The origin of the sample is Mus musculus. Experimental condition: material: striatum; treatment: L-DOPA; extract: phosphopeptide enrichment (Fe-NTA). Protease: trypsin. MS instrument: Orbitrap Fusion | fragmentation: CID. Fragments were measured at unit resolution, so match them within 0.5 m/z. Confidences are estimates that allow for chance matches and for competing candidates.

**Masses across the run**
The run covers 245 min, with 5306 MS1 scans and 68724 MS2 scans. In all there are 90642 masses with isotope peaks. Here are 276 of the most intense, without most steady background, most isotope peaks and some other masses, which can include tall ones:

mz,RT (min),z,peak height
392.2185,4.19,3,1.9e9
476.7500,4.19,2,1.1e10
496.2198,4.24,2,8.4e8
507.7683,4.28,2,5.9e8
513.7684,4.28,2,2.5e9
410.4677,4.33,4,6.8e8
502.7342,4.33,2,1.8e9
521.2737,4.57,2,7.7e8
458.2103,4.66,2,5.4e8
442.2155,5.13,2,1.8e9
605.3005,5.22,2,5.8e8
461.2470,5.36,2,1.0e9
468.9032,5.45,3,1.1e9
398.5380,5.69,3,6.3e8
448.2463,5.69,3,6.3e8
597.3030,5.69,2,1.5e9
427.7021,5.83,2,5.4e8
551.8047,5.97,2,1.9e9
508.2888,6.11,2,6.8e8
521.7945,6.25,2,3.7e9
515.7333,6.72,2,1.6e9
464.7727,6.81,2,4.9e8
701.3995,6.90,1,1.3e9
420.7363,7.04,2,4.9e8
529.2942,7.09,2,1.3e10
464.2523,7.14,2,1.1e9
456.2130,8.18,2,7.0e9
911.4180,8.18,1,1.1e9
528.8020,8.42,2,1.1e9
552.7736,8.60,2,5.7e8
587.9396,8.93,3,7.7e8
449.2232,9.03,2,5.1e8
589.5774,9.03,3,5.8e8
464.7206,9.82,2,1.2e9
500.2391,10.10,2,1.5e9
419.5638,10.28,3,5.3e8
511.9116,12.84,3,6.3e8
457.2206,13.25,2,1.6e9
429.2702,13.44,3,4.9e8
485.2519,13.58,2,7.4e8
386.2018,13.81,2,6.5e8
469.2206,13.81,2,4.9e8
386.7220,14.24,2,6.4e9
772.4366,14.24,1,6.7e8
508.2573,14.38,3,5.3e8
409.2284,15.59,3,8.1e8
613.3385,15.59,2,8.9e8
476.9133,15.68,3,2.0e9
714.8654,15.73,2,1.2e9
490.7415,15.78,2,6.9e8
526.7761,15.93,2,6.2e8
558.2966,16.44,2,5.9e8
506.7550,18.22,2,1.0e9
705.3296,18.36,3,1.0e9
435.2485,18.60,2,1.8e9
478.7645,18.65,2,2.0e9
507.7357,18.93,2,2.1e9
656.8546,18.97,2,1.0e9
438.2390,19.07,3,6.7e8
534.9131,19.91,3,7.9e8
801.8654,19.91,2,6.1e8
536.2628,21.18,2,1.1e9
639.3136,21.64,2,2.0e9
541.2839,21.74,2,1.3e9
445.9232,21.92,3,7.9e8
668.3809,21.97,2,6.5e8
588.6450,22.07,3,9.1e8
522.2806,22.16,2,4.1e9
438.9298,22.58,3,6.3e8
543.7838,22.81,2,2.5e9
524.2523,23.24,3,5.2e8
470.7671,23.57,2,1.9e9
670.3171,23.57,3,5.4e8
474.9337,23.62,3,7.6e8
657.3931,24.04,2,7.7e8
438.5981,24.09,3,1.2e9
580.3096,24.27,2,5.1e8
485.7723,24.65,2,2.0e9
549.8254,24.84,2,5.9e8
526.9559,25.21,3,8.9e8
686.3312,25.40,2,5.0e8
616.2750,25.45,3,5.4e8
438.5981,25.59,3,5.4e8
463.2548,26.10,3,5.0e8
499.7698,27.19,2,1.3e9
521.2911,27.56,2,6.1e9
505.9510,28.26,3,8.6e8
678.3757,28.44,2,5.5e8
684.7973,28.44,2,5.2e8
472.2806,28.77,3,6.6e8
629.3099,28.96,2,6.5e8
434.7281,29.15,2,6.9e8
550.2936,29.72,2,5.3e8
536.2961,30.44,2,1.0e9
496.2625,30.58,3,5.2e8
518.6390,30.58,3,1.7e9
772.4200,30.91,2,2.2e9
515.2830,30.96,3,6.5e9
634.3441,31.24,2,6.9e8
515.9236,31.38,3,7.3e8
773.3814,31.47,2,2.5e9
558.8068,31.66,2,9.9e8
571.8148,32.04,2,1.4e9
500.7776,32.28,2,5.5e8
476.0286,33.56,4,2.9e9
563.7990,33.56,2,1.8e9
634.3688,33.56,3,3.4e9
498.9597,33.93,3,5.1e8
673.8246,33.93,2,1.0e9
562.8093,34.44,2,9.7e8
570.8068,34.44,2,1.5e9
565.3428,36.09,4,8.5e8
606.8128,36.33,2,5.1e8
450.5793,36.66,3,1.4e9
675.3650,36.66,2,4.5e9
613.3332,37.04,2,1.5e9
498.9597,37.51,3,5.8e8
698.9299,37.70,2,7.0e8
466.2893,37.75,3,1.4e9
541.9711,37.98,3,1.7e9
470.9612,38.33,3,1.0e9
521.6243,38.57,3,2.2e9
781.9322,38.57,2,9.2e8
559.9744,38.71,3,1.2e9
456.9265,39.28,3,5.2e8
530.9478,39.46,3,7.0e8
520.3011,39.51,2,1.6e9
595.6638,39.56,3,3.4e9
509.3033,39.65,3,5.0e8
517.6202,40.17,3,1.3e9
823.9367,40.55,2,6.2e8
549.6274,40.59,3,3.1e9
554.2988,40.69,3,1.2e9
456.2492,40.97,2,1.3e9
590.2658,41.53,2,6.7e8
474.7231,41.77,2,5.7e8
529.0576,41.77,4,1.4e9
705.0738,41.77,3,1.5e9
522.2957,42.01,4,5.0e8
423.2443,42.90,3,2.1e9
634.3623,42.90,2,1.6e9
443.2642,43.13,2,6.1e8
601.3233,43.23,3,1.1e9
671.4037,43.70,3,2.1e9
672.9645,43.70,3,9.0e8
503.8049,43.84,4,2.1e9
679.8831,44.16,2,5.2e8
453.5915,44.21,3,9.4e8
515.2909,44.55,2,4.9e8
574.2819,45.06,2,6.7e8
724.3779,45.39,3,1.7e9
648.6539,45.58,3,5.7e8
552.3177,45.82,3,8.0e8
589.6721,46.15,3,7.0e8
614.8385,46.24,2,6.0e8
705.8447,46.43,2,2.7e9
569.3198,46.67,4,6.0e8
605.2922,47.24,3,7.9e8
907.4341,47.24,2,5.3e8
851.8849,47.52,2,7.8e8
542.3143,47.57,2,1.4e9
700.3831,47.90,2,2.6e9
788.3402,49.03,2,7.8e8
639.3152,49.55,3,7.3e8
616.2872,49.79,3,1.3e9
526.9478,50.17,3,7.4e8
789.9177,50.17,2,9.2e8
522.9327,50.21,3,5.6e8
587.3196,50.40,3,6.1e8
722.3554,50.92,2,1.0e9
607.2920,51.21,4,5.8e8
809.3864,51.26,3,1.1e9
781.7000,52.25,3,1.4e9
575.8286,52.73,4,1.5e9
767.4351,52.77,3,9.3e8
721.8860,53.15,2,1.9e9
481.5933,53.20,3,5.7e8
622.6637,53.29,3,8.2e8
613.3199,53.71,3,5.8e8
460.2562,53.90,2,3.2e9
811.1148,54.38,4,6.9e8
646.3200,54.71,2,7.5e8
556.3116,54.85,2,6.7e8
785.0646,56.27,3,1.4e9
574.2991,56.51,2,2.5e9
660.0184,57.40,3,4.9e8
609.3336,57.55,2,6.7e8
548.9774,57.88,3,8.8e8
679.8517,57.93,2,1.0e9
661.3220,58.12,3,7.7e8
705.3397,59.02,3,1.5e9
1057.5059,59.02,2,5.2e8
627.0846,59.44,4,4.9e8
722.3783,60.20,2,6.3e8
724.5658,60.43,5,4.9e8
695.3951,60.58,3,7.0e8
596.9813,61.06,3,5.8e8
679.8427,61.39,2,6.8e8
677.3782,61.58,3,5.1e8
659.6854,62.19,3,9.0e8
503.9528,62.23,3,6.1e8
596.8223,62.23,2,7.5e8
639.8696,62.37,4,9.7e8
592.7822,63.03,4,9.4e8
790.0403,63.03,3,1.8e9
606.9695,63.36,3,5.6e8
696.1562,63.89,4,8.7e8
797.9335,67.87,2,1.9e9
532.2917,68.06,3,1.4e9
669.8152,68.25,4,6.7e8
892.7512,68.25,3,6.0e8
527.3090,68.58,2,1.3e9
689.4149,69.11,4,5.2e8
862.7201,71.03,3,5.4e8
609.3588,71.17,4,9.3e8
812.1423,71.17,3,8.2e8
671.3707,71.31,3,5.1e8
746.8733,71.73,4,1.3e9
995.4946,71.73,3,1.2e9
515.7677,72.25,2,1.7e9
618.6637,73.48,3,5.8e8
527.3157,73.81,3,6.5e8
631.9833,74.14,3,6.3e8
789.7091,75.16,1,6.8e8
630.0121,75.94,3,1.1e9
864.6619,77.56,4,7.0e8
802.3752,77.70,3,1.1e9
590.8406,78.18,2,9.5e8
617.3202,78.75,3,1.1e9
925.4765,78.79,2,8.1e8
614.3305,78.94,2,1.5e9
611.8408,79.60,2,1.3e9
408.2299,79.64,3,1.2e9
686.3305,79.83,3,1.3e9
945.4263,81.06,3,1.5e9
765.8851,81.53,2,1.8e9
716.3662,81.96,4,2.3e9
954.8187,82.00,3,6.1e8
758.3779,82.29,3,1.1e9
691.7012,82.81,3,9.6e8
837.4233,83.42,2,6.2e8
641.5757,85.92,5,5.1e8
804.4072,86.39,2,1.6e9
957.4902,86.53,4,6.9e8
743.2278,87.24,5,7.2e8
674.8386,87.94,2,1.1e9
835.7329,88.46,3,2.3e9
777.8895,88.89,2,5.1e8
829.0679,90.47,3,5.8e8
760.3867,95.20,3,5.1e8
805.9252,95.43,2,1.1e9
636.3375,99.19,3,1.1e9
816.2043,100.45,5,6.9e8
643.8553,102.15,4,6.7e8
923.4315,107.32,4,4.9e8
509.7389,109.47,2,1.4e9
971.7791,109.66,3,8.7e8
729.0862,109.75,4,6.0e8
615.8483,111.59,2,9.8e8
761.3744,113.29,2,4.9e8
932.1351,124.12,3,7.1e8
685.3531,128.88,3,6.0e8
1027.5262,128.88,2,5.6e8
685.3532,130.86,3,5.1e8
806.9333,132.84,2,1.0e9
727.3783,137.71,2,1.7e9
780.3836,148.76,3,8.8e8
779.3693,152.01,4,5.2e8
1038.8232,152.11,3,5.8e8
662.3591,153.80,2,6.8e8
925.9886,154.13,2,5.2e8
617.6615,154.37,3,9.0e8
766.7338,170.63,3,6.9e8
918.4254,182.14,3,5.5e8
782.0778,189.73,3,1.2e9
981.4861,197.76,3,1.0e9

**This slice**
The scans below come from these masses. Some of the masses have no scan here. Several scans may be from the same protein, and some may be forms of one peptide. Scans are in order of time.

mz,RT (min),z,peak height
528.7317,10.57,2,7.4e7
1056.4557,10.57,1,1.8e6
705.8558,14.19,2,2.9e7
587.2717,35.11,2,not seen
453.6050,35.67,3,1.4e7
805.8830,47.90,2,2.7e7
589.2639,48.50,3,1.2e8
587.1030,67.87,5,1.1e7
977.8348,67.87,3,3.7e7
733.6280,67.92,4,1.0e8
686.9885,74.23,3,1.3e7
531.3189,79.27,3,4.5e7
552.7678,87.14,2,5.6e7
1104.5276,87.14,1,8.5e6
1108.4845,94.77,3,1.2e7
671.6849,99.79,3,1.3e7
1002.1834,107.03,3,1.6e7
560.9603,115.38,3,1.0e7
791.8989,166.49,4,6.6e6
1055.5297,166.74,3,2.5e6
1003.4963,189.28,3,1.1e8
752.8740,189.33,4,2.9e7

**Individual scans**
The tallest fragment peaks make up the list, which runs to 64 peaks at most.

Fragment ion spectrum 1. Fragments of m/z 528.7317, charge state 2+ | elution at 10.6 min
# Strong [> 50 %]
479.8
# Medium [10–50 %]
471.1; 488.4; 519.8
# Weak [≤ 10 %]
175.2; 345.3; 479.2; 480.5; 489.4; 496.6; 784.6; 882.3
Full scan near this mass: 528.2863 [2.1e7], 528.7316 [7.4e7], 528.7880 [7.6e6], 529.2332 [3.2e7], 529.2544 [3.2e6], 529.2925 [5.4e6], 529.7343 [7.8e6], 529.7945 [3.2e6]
ID: [+229.1629]-DGS[+79.9663]PTDR - confident, 98%
Interpreted peaks: y1 = 175.2, b1 = 345.3, b3-H3PO4 or y4-NH3 = 471.1, p-H3PO4++ = 479.8, y4 = 488.4, y4 iso1 = 489.4, p-H2O++ = 519.8, b6-H3PO4 = 784.6, b6 = 882.3

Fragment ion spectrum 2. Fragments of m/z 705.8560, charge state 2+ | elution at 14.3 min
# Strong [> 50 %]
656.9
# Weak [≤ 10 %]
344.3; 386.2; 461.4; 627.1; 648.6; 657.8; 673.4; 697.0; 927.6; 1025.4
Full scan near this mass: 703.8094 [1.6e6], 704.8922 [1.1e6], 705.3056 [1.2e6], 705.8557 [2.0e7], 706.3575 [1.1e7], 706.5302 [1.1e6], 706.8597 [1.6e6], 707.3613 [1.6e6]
ID: [+229.1629]-RPSNVS[+79.9663]QASR - unlikely, 25%; or [+229.1629]-RPS[+79.9663]NVSQASR - unlikely, 25%; or [+229.1629]-RPSNVSQAS[+79.9663]R - unlikely, 5%
Interpreted peaks, taking the likeliest candidate: b1 = 386.2, p-H3PO4++ = 656.9, p-H2O++ = 697.0, y9-H3PO4 = 927.6, y9 = 1025.4

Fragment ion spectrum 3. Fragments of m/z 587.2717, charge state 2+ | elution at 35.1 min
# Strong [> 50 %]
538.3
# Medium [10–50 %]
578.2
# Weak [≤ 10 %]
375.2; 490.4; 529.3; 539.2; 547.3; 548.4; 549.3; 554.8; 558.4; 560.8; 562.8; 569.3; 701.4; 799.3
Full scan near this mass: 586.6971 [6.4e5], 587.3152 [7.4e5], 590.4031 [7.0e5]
ID: [+229.1629]-SAS[+79.9663]EDSIR - possible, 45%; or [+229.1629]-S[+79.9663]ASEDSIR - possible, 45%
Interpreted peaks, taking the likeliest candidate: y3 = 375.2, p-H3PO4++ = 538.3, p-H2O++ = 578.2, b5-H3PO4 = 701.4, b5 = 799.3

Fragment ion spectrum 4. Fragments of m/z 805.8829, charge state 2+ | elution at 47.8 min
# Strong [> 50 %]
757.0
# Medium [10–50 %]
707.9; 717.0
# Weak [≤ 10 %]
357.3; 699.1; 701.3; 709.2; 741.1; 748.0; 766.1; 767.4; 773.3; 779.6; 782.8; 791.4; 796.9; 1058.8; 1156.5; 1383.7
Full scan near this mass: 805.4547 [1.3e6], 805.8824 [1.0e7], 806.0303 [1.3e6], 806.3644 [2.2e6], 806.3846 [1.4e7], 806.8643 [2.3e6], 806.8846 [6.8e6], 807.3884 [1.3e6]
ID: [+229.1629]-K[+229.1629]S[+79.9663]ASEDS[+79.9663]IR - possible, 55%; or [+229.1629]-K[+229.1629]SAS[+79.9663]EDS[+79.9663]IR - unlikely, 35%
Interpreted peaks, taking the likeliest candidate: y3-H3PO4 = 357.3, y5 = 699.1, p-H3PO4++ = 757.0, p-H2O++ = 796.9, b6-H3PO4 = 1058.8, b6 = 1156.5

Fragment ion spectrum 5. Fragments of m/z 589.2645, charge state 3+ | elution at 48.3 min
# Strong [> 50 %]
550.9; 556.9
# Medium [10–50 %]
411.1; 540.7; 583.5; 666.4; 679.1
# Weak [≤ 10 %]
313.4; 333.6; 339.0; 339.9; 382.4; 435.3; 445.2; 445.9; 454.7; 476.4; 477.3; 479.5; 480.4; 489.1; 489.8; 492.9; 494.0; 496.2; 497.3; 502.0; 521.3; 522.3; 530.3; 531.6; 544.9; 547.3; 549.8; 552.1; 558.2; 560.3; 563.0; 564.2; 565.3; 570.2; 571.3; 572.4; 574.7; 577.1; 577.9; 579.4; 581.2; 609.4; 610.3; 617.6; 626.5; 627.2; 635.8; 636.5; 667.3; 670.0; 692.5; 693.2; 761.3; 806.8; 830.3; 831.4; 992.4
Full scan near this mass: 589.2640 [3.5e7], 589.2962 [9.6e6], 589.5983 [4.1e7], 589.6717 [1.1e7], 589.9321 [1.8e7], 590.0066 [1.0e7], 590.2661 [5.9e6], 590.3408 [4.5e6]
ID: [+229.1629]-EHLGPGS[+79.9663]SQEMER - likely, 80%; or [+229.1629]-EHLGPGSS[+79.9663]QEMER - unlikely, 20%
Interpreted peaks, taking the likeliest candidate: b6++ = 411.1, y3 = 435.3, b8-H3PO4++ = 489.1, b2 = 496.2, y10-H3PO4++ = 530.3, y9++ = 550.9, p-H3PO4+++ = 556.9, y10++ = 579.4, p-H2O+++ = 583.5, b3 = 609.4, b3 iso1 = 610.3, b10-H3PO4++ = 617.6, y11++ = 635.8, b4 or b10++ = 666.4

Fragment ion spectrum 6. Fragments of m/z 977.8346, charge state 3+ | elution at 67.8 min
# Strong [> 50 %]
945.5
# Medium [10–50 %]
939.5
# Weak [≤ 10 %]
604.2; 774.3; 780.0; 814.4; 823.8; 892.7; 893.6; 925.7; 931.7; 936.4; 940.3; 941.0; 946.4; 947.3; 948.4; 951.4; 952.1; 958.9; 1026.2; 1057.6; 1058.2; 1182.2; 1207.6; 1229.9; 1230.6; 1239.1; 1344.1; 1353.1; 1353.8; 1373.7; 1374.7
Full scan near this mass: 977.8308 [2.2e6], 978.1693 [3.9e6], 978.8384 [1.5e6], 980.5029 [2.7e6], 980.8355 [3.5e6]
ID: [+229.1629]-IETQTQEEVRDS[+79.9663]K[+229.1629]ENTEK[+229.1629] - likely, 75%; or [+229.1629]-IETQTQEEVRDSK[+229.1629]ENT[+79.9663]EK[+229.1629] - unlikely, 5%
Interpreted peaks, taking the likeliest candidate: b11++ = 780.0, y10-H3PO4++ = 823.8, p-H3PO4+++ = 945.5

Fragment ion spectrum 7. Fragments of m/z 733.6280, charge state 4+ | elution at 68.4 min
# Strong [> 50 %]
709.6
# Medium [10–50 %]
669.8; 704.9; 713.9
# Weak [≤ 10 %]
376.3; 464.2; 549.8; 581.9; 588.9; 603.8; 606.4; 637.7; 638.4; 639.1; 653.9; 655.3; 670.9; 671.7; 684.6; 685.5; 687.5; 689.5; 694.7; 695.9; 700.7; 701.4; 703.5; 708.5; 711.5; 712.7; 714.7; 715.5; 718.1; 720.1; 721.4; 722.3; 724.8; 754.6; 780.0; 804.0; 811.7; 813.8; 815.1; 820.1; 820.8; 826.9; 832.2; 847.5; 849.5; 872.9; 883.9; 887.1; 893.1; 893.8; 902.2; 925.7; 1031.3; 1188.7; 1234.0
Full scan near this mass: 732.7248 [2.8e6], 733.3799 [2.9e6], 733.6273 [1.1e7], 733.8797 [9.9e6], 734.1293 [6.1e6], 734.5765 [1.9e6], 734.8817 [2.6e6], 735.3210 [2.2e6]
ID: [+229.1629]-IETQTQEEVRDS[+79.9663]K[+229.1629]ENTEK[+229.1629] - confident, 98%
Interpreted peaks: y6++ = 603.8, y7-H3PO4++ = 638.4, y7++ = 687.5, b4 = 701.4, y13-H2O+++ = 704.9, p-H3PO4++++ = 709.6, b10-NH3++ or b10-H2O++ = 713.9, b10++ = 722.3, b11++ = 780.0

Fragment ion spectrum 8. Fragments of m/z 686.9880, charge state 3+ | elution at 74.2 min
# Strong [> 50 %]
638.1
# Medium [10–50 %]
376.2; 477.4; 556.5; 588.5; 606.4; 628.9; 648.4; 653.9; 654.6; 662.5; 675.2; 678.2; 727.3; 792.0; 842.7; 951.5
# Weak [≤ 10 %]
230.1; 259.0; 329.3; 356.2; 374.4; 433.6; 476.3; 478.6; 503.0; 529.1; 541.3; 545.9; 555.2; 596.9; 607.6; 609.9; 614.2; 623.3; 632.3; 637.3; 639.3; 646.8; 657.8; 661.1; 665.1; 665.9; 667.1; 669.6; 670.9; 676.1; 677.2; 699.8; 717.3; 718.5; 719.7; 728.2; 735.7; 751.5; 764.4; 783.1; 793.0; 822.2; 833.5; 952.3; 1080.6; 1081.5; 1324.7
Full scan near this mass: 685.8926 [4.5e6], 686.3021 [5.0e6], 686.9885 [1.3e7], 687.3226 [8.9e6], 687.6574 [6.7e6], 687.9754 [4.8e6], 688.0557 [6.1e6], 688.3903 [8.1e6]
ID: [+229.1629]-VTGS[+79.9663]PAEEDEEETK[+229.1629] - likely, 75%; or [+229.1629]-VT[+79.9663]GSPAEEDEEETK[+229.1629] - unlikely, 20%
Interpreted peaks, taking the likeliest candidate: b1 = 329.3, y1 = 376.2, b7++ = 476.3, y2 = 477.4, b4-H3PO4 = 556.5, y3-H2O = 588.5, y3 = 606.4, y3 iso1 = 607.6, b10-H2O++ = 653.9, b11-H3PO4++ = 678.2, b11++ = 727.3, b5 = 751.5, b12++ = 792.0, b13++ = 842.7, b7 = 951.5, b8 = 1080.6, b8 iso1 = 1081.5, b10 = 1324.7

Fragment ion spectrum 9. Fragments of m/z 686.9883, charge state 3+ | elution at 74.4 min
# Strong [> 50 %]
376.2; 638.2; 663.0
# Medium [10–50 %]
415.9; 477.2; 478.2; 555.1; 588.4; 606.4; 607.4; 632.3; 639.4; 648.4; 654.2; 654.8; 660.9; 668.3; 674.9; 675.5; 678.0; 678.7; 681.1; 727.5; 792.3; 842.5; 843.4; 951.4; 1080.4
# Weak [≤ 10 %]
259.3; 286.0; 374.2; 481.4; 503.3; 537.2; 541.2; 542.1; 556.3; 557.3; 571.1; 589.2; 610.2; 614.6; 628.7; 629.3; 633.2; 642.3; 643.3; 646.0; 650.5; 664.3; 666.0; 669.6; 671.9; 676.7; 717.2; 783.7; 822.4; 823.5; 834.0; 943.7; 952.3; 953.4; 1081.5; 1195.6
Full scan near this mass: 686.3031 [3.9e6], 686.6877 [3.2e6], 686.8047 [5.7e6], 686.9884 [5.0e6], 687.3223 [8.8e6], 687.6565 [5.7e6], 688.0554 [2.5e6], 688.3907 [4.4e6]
ID: [+229.1629]-VTGS[+79.9663]PAEEDEEETK[+229.1629] - likely, 75%; or [+229.1629]-VT[+79.9663]GSPAEEDEEETK[+229.1629] - unlikely, 20%
Interpreted peaks, taking the likeliest candidate: y1 = 376.2, y2 = 477.2, b8++ = 541.2, y7++ = 555.1, y3-H2O = 588.4, y3 = 606.4, y3 iso1 = 607.4, y8-H2O++ = 610.2, b4 = 654.2, b10++ = 663.0, p-H2O+++ = 681.1, b11++ = 727.5, b12++ = 792.3, b6 = 822.4, b13++ = 842.5, b7 = 951.4, b7 iso1 = 952.3, b8 = 1080.4, b8 iso1 = 1081.5, b9 = 1195.6

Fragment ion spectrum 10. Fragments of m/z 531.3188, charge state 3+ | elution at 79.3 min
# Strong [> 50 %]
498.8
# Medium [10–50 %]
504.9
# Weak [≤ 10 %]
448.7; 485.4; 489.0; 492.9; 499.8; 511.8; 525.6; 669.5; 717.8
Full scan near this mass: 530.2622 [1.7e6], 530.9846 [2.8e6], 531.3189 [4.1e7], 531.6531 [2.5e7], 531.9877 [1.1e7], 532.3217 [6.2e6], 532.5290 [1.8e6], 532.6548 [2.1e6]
ID: [+229.1629]-VS[+79.9663]SIYK[+229.1629]K[+229.1629] - possible, 40%; or [+229.1629]-VSS[+79.9663]IYK[+229.1629]K[+229.1629] - unlikely, 35%; or [+229.1629]-VSSIY[+79.9663]K[+229.1629]K[+229.1629] - unlikely, 10%
Interpreted peaks, taking the likeliest candidate: b3-H3PO4 = 485.4, p-H3PO4+++ = 498.8, y4++ = 504.9, p-H2O+++ = 525.6

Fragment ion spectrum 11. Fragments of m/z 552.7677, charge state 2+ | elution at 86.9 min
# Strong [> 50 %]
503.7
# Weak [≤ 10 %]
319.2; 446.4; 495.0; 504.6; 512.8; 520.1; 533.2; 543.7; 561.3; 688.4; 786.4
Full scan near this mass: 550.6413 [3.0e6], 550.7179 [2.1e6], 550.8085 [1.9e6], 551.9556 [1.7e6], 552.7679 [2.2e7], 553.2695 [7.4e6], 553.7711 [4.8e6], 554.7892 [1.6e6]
ID: [+229.1629]-FS[+79.9663]LEGSR - probable, 90%
Interpreted peaks: y3 = 319.2, b2-H3PO4 = 446.4, p-H3PO4++ = 503.7, p-H2O++ = 543.7, y5 = 561.3, b4-H3PO4 = 688.4, b4 = 786.4

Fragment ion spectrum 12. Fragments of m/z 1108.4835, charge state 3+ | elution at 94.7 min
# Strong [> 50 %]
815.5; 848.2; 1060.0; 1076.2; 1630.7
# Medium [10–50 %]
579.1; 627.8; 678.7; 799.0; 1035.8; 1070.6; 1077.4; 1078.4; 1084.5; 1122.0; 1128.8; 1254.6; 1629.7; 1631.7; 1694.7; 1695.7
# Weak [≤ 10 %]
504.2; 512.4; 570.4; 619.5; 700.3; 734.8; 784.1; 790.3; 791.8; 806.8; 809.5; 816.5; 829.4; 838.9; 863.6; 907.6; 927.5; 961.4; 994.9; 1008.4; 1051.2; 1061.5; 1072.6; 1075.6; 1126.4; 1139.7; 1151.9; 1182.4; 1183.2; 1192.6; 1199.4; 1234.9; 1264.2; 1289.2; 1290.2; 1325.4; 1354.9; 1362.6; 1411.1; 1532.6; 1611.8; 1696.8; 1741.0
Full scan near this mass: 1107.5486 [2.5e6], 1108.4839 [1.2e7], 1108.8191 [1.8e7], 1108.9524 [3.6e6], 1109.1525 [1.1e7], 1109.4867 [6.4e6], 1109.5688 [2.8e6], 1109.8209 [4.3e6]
ID: [+229.1629]-TS[+79.9663]RGSEPDDAQLQPPEDDDVNEDTVER - possible, 45%; or [+229.1629]-TSRGS[+79.9663]EPDDAQLQPPEDDDVNEDTVER - possible, 40%; or [+229.1629]-T[+79.9663]SRGSEPDDAQLQPPEDDDVNEDTVER - unlikely, 10%
Interpreted peaks, taking the likeliest candidate: y4 = 504.2, b8++ = 570.4, b9-H3PO4++ = 579.1, y5 = 619.5, b9++ = 627.8, b11-H3PO4++ = 678.7, b5-H3PO4 = 700.3, b12-H3PO4++ = 734.8, b12++ = 784.1, b13-H3PO4++ = 799.0, y14++ = 815.5, b6-H3PO4 = 829.4, b13-H2O++ = 838.9, b13++ = 848.2, y8 = 961.4, y18++ = 1035.8, b18-H3PO4++ = 1075.6, p-H3PO4+++ = 1076.2, y19-NH3++ or y19-H2O++ = 1084.5, b9 = 1254.6, b10 = 1325.4, y13 = 1532.6, y14 = 1629.7, b13 = 1694.7

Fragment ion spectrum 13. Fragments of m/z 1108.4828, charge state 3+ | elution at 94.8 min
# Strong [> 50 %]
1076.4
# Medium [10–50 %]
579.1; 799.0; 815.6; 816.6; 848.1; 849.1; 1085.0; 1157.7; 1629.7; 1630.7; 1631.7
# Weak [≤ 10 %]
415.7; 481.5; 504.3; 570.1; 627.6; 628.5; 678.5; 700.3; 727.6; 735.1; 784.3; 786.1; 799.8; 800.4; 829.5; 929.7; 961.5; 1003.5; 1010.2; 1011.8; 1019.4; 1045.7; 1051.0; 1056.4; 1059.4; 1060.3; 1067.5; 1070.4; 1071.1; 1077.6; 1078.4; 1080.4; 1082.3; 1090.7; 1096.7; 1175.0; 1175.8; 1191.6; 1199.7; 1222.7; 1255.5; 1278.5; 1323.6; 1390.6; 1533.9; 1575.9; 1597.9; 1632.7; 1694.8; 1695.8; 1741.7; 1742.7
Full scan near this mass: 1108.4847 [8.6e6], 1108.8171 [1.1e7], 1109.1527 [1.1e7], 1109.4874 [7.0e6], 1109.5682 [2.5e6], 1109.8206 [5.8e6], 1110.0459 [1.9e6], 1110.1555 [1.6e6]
ID: [+229.1629]-TSRGS[+79.9663]EPDDAQLQPPEDDDVNEDTVER - possible, 40%; or [+229.1629]-TS[+79.9663]RGSEPDDAQLQPPEDDDVNEDTVER - unlikely, 30%; or [+229.1629]-T[+79.9663]SRGSEPDDAQLQPPEDDDVNEDTVER - unlikely, 20%
Interpreted peaks, taking the likeliest candidate: y4 = 504.3, b9-H3PO4++ = 579.1, b11-H3PO4++ = 678.5, b12-H3PO4++ = 735.1, b13-H3PO4++ = 799.0, y14++ = 815.6, b6-H3PO4 = 829.5, b13++ = 848.1, y8 = 961.5, y10 = 1191.6, y14 = 1629.7, b13 = 1694.8

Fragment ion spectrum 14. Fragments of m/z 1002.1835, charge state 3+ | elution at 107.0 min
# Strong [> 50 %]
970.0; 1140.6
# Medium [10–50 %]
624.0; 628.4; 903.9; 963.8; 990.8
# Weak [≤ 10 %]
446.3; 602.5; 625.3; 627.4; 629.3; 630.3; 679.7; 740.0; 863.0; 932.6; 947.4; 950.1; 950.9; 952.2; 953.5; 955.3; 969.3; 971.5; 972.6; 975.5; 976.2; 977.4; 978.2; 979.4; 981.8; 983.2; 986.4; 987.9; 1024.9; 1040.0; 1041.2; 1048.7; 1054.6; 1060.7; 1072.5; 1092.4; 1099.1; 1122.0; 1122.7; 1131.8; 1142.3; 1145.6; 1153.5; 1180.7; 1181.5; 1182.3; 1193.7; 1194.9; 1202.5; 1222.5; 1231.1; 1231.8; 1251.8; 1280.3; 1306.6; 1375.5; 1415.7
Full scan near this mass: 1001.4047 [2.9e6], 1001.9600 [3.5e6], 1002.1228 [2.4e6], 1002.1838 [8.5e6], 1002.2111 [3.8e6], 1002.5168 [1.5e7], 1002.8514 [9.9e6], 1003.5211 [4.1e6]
ID: [+229.1629]-TDVT[+79.9663]PSTTSPPSYDSVTK[+229.1629]PEK[+229.1629] - unlikely, 35%; or [+229.1629]-TDVTPSTTS[+79.9663]PPSYDSVTK[+229.1629]PEK[+229.1629] - unlikely, 20%; or [+229.1629]-TDVTPS[+79.9663]TTSPPSYDSVTK[+229.1629]PEK[+229.1629] - unlikely, 15%; or [+229.1629]-TDVTPSTT[+79.9663]SPPSYDSVTK[+229.1629]PEK[+229.1629] - unlikely, 5%
Interpreted peaks, taking the likeliest candidate: b2 = 446.3, y3 = 602.5, y7++ = 624.0, b4-H3PO4 = 628.4, b4-H3PO4 iso1 = 629.3, y12++ = 903.9, b16-H2O++ = 963.8, p-H3PO4+++ = 970.0, y5 = 1060.7, y17++ = 1140.6, y19++ = 1280.3

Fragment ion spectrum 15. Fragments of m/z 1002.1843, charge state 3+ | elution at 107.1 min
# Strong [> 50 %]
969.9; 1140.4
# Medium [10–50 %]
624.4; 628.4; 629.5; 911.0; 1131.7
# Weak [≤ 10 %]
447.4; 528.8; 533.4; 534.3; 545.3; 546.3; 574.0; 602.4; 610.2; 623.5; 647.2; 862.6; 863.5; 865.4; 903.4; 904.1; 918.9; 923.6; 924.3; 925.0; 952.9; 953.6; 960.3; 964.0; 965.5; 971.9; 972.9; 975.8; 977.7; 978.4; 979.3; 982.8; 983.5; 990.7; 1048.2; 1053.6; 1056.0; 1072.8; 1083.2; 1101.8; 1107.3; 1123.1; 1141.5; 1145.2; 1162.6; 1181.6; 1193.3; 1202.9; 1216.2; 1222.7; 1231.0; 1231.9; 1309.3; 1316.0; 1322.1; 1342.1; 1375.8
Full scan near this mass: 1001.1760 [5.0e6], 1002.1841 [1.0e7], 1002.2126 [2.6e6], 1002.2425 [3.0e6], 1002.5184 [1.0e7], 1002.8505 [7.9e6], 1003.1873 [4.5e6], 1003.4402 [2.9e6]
ID: [+229.1629]-TDVT[+79.9663]PSTTSPPSYDSVTK[+229.1629]PEK[+229.1629] - possible, 55%; or [+229.1629]-TDVTPSTTS[+79.9663]PPSYDSVTK[+229.1629]PEK[+229.1629] - unlikely, 15%; or [+229.1629]-TDVTPS[+79.9663]TTSPPSYDSVTK[+229.1629]PEK[+229.1629] - unlikely, 10%
Interpreted peaks, taking the likeliest candidate: b3 = 545.3, y3 = 602.4, b4-H3PO4 = 628.4, b4-H3PO4 iso1 = 629.5, p-H3PO4+++ = 969.9, y15++ = 1048.2, y17++ = 1140.4

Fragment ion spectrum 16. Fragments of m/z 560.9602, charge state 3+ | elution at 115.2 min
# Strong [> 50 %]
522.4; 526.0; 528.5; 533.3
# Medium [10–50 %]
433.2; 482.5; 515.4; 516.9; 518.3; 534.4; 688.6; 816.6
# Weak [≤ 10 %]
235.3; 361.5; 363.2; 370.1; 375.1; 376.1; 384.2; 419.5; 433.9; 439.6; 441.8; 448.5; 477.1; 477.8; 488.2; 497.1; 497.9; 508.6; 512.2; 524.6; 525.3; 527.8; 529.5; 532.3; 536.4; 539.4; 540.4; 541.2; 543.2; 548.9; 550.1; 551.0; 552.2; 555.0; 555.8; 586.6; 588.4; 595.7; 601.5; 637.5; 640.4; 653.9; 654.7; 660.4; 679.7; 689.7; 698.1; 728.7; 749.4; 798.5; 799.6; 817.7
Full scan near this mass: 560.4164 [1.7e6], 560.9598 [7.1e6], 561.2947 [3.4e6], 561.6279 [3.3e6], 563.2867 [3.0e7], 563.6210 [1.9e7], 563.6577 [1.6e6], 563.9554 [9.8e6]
ID: [+229.1629]-FSS[+79.9663]PHQSLLSIR - likely, 75%; or [+229.1629]-FS[+79.9663]SPHQSLLSIR - unlikely, 25%
Interpreted peaks, taking the likeliest candidate: b5-H3PO4++ = 384.2, b5++ = 433.2, b6-H3PO4++ = 448.5, y9-H2O++ = 516.9, y9++ = 526.0, p-H3PO4+++ = 528.5, b3-H3PO4 = 533.3, b3-H3PO4 iso1 = 534.4, y5 = 601.5, y6 = 688.6, y6 iso1 = 689.7, y7 = 816.6, y7 iso1 = 817.7

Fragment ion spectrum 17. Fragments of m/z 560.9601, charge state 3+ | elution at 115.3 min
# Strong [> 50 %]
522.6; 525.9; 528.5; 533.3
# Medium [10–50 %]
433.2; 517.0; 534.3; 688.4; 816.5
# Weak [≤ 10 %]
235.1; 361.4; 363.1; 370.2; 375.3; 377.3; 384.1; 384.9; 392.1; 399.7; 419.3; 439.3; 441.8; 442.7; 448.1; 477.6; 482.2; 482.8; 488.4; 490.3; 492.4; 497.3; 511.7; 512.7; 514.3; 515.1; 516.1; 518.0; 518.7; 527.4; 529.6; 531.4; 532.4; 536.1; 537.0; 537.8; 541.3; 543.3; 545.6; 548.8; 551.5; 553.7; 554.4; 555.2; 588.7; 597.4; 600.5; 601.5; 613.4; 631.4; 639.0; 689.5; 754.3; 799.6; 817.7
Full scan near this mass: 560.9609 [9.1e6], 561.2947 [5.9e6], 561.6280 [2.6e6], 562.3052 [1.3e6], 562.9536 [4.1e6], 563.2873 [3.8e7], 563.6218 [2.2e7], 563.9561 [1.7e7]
ID: [+229.1629]-FSS[+79.9663]PHQSLLSIR - likely, 70%; or [+229.1629]-FS[+79.9663]SPHQSLLSIR - unlikely, 25%
Interpreted peaks, taking the likeliest candidate: y3 = 375.3, b5++ = 433.2, y8++ = 477.6, b6++ = 497.3, y9-H2O++ = 517.0, y9++ = 525.9, p-H3PO4+++ = 528.5, b3-H3PO4 = 533.3, b3-H3PO4 iso1 = 534.3, y5 = 601.5, y6 = 688.4, y6 iso1 = 689.5, y7 = 816.5, y7 iso1 = 817.7

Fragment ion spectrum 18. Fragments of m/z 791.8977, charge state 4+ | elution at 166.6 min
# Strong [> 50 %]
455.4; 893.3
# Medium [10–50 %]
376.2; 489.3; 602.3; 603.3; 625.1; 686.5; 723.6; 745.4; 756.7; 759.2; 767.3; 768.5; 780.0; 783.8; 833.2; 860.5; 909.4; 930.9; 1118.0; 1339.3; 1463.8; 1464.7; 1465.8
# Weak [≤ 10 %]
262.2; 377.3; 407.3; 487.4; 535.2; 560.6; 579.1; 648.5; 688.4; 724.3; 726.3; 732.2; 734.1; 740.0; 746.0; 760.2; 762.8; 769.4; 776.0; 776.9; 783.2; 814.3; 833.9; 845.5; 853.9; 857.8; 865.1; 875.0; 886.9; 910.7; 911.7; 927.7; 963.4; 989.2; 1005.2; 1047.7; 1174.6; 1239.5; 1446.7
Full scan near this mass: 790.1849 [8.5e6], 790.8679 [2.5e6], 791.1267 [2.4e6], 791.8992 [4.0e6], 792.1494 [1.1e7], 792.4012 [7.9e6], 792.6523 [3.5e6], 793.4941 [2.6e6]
ID: [+229.1629]-RVPS[+79.9663]PVSSEDDLQEEEQLEQAIK[+229.1629] - possible, 45%; or [+229.1629]-RVPSPVSS[+79.9663]EDDLQEEEQLEQAIK[+229.1629] - unlikely, 30%; or [+229.1629]-RVPSPVS[+79.9663]SEDDLQEEEQLEQAIK[+229.1629] - unlikely, 25%
Interpreted peaks, taking the likeliest candidate: y1 = 376.2, y1 iso1 = 377.3, y2 = 489.3, b9++ = 625.1, y4 = 688.4, y10++ = 723.6, b11++ = 740.0, b13++ = 860.5, b16-H3PO4++ = 1005.2, b17++ = 1118.0, b18++ = 1174.6, b19++ = 1239.5

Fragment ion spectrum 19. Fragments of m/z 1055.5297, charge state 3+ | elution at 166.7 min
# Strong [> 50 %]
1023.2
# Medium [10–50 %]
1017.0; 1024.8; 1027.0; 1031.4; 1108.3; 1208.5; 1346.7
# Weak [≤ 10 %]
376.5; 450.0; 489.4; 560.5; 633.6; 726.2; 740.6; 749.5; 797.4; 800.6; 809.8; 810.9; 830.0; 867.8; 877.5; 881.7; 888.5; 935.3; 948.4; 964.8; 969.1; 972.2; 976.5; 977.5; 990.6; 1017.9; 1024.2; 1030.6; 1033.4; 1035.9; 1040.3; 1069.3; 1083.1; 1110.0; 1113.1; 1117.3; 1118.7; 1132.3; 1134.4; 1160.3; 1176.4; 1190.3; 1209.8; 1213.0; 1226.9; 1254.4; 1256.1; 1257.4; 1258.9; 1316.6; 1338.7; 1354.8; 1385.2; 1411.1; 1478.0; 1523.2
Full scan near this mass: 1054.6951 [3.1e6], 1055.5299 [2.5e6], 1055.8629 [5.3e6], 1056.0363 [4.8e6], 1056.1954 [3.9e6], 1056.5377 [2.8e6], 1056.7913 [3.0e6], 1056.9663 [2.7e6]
ID: [+229.1629]-RVPS[+79.9663]PVSSEDDLQEEEQLEQAIK[+229.1629] - possible, 55%; or [+229.1629]-RVPSPVSS[+79.9663]EDDLQEEEQLEQAIK[+229.1629] - unlikely, 20%; or [+229.1629]-RVPSPVS[+79.9663]SEDDLQEEEQLEQAIK[+229.1629] - unlikely, 15%
Interpreted peaks, taking the likeliest candidate: y2 = 489.4, b10-H3PO4++ = 633.6, b4 = 749.5, p-H3PO4+++ = 1023.2, b17-H3PO4++ = 1069.3, y18++ = 1160.3, b19-H3PO4++ = 1190.3, y19++ = 1208.5, b20-H3PO4++ = 1254.4, y9 = 1316.6, b21++ = 1338.7

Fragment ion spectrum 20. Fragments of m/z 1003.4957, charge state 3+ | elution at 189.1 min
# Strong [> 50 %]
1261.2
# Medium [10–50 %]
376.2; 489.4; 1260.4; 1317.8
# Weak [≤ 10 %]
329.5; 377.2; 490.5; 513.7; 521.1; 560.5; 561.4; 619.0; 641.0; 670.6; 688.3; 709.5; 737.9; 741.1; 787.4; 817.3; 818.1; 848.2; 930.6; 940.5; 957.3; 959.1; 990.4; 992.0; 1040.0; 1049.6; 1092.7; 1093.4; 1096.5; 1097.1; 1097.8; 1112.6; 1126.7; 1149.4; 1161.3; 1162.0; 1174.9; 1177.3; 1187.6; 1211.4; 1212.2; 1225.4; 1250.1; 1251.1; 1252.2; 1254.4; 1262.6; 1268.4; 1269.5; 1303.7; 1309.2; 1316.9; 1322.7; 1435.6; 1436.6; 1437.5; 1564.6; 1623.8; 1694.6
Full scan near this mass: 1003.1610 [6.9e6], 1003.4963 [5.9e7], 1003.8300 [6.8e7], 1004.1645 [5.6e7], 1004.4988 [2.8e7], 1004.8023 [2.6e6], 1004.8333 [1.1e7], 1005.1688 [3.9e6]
ID: [+229.1629]-VPSPVS[+79.9663]SEDDLQEEEQLEQAIK[+229.1629] - possible, 55%; or [+229.1629]-VPSPVSS[+79.9663]EDDLQEEEQLEQAIK[+229.1629] - unlikely, 35%; or [+229.1629]-VPS[+79.9663]PVSSEDDLQEEEQLEQAIK[+229.1629] - unlikely, 10%
Interpreted peaks, taking the likeliest candidate: b1 = 329.5, y1 = 376.2, y1 iso1 = 377.2, y2 = 489.4, y2 iso1 = 490.5, y3 = 560.5, y3 iso1 = 561.4, y4 = 688.3, b5 = 709.5, y11++ = 787.4, y6 = 930.6, y14++ = 959.1, b16++ = 1040.0, b17++ = 1096.5, b18++ = 1161.3, b19++ = 1225.4, b20++ = 1260.4, b21-H3PO4++ = 1268.4, b11 = 1435.6, b11 iso1 = 1436.6

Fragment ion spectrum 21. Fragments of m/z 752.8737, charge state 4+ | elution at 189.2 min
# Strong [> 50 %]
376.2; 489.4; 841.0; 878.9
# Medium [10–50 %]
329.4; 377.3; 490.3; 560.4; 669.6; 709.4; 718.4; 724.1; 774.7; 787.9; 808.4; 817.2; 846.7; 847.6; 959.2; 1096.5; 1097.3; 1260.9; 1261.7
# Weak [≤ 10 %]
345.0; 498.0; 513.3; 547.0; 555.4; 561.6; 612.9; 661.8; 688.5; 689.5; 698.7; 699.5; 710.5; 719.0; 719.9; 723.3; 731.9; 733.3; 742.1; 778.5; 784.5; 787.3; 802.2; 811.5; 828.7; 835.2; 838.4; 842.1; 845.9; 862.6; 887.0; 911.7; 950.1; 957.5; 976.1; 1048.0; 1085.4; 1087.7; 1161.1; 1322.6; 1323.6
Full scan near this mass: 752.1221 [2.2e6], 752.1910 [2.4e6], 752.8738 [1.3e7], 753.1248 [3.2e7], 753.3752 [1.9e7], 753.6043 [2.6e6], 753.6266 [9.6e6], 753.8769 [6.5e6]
ID: [+229.1629]-VPSPVSS[+79.9663]EDDLQEEEQLEQAIK[+229.1629] - possible, 45%; or [+229.1629]-VPSPVS[+79.9663]SEDDLQEEEQLEQAIK[+229.1629] - possible, 45%
Interpreted peaks, taking the likeliest candidate: y1 = 376.2, y1 iso1 = 377.3, y2 = 489.4, y2 iso1 = 490.3, b3 = 513.3, y3 = 560.4, b10-H3PO4++ = 612.9, b10++ = 661.8, b11-H3PO4++ = 669.6, y4 = 688.5, y4 iso1 = 689.5, b5 = 709.4, b5 iso1 = 710.5, b11++ = 718.4, y10++ = 723.3, b12-H3PO4++ = 733.3, y11++ = 787.3, y12-H2O++ = 835.2, b13++ = 846.7, b14-H3PO4++ = 862.6, y14-H2O++ = 950.1, y14++ = 959.2, b15++ = 976.1, b17++ = 1096.5, b18++ = 1161.1, b20++ = 1260.9, b10 = 1322.6, b10 iso1 = 1323.6

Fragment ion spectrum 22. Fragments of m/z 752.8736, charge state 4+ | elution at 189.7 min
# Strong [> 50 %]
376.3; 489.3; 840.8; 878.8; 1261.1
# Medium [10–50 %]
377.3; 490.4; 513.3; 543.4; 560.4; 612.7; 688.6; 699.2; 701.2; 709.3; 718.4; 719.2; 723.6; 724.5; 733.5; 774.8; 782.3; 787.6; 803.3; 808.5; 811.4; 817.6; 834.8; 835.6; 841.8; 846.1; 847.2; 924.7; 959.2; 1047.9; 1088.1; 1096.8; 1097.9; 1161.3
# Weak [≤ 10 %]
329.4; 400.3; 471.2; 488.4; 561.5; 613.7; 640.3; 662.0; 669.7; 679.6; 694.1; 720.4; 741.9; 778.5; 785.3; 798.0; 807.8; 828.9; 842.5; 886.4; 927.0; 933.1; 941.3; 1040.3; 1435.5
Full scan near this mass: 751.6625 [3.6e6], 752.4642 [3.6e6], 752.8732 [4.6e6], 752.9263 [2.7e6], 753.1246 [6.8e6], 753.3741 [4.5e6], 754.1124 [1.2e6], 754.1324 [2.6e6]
ID: [+229.1629]-VPSPVSS[+79.9663]EDDLQEEEQLEQAIK[+229.1629] - possible, 55%; or [+229.1629]-VPSPVS[+79.9663]SEDDLQEEEQLEQAIK[+229.1629] - possible, 40%; or [+229.1629]-VPS[+79.9663]PVSSEDDLQEEEQLEQAIK[+229.1629] - unlikely, 5%
Interpreted peaks, taking the likeliest candidate: b1 = 329.4, y1 = 376.3, y1 iso1 = 377.3, y2-H2O = 471.2, y2 = 489.3, y2 iso1 = 490.4, b3 = 513.3, y3-NH3 = 543.4, y3 = 560.4, y3 iso1 = 561.5, b11-H3PO4++ = 669.7, y4 = 688.6, b5 or b11-H2O++ = 709.3, b11++ = 718.4, y10++ = 723.6, b12-H3PO4++ = 733.5, b12++ = 782.3, y11++ = 787.6, b13-H3PO4++ = 798.0, y5 = 817.6, b13++ = 847.2, b15-H3PO4++ = 927.0, y14++ = 959.2, b16++ = 1040.3, b17-H3PO4++ = 1047.9, b17++ = 1096.8, b18++ = 1161.3, b20++ = 1261.1, b11 = 1435.5

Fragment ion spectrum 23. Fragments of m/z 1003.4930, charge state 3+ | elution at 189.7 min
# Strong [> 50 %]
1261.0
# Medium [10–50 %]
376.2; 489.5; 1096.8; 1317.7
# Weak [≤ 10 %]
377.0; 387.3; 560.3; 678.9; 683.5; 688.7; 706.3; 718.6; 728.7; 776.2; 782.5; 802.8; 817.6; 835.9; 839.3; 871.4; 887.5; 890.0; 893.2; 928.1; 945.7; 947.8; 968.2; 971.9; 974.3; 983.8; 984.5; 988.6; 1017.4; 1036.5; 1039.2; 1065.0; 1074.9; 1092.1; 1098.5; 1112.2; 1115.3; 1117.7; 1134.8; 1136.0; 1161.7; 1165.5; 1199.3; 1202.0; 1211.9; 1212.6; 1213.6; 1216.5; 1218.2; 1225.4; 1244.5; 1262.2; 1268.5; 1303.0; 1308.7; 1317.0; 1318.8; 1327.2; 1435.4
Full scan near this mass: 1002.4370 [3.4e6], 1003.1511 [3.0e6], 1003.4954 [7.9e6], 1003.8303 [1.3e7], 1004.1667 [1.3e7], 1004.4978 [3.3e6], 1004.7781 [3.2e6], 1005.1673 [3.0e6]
ID: [+229.1629]-VPS[+79.9663]PVSSEDDLQEEEQLEQAIK[+229.1629] - possible, 55%; or [+229.1629]-VPSPVS[+79.9663]SEDDLQEEEQLEQAIK[+229.1629] - unlikely, 20%; or [+229.1629]-VPSPVSS[+79.9663]EDDLQEEEQLEQAIK[+229.1629] - unlikely, 15%
Interpreted peaks, taking the likeliest candidate: y1 = 376.2, y2 = 489.5, y3 = 560.3, y4 = 688.7, b11++ = 718.6, b12++ = 782.5, y5 = 817.6, b17++ = 1096.8, b18-H3PO4++ = 1112.2, b20-H3PO4++ = 1211.9, b20++ = 1261.0

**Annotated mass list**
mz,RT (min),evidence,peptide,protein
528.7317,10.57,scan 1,[+229.1629]-DGS[+79.9663]PTDR,Rell2
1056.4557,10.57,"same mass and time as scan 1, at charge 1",[+229.1629]-DGS[+79.9663]PTDR,Rell2
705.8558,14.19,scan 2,[+229.1629]-RPSNVS[+79.9663]QASR (only a guess),"Scn2a, if the peptide is right"
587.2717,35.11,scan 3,[+229.1629]-SAS[+79.9663]EDSIR (site uncertain),Scn2a
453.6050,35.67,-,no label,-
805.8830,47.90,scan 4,[+229.1629]-K[+229.1629]S[+79.9663]ASEDS[+79.9663]IR (site uncertain),Scn2a
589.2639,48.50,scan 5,[+229.1629]-EHLGPGS[+79.9663]SQEMER (site uncertain),Scg2
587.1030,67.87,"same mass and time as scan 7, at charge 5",[+229.1629]-IETQTQEEVRDS[+79.9663]K[+229.1629]ENTEK[+229.1629],Scg2
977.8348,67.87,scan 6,[+229.1629]-IETQTQEEVRDS[+79.9663]K[+229.1629]ENTEK[+229.1629] (uncertain),"Scg2, if the peptide is right"
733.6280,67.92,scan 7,[+229.1629]-IETQTQEEVRDS[+79.9663]K[+229.1629]ENTEK[+229.1629],Scg2
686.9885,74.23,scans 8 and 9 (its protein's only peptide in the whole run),[+229.1629]-VTGS[+79.9663]PAEEDEEETK[+229.1629] (site uncertain),Coil (rests on one peptide)
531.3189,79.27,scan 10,[+229.1629]-VS[+79.9663]SIYK[+229.1629]K[+229.1629] (site uncertain),Scn2a
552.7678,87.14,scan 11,[+229.1629]-FS[+79.9663]LEGSR,Scn2a
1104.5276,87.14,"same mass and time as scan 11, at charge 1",[+229.1629]-FS[+79.9663]LEGSR,Scn2a
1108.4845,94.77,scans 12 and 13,[+229.1629]-TS[+79.9663]RGSEPDDAQLQPPEDDDVNEDTVER (site uncertain),Rell2
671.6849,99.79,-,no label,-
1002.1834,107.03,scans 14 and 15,[+229.1629]-TDVT[+79.9663]PSTTSPPSYDSVTK[+229.1629]PEK[+229.1629] (uncertain),"Scn2a, if the peptide is right"
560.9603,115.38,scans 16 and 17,[+229.1629]-FSS[+79.9663]PHQSLLSIR (site uncertain),Scn2a
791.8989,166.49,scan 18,[+229.1629]-RVPS[+79.9663]PVSSEDDLQEEEQLEQAIK[+229.1629] (site uncertain),Scg2
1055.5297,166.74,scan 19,[+229.1629]-RVPS[+79.9663]PVSSEDDLQEEEQLEQAIK[+229.1629] (site uncertain),Scg2
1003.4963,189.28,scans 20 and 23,[+229.1629]-VPS[+79.9663]PVSSEDDLQEEEQLEQAIK[+229.1629] (site uncertain),Scg2
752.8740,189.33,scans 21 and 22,[+229.1629]-VPSPVSS[+79.9663]EDDLQEEEQLEQAIK[+229.1629] (site uncertain),Scg2

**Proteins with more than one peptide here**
- Scans 1, 12 and 13: 2 peptides of RELT-like protein 2 (Rell2, Q8BRJ3). These scans cover residues 48-74 and 185-191 of its 303 residues.
- Scans 3, 4, 10, 11, 16 and 17: 5 peptides of Sodium channel protein type 2 subunit alpha (Scn2a, B1AWN6). These scans cover residues 525-533, 539-545, 552-563 and 1929-1935 of its 2006 residues. Scans 2, 14 and 15 may belong here too.
- Scans 5, 7, 18, 19, 20, 21, 22 and 23: 4 peptides of Secretogranin-2 (Scg2, Q03517). These scans cover residues 259-276 and 526-561 of its 617 residues. Scan 6 may belong here too.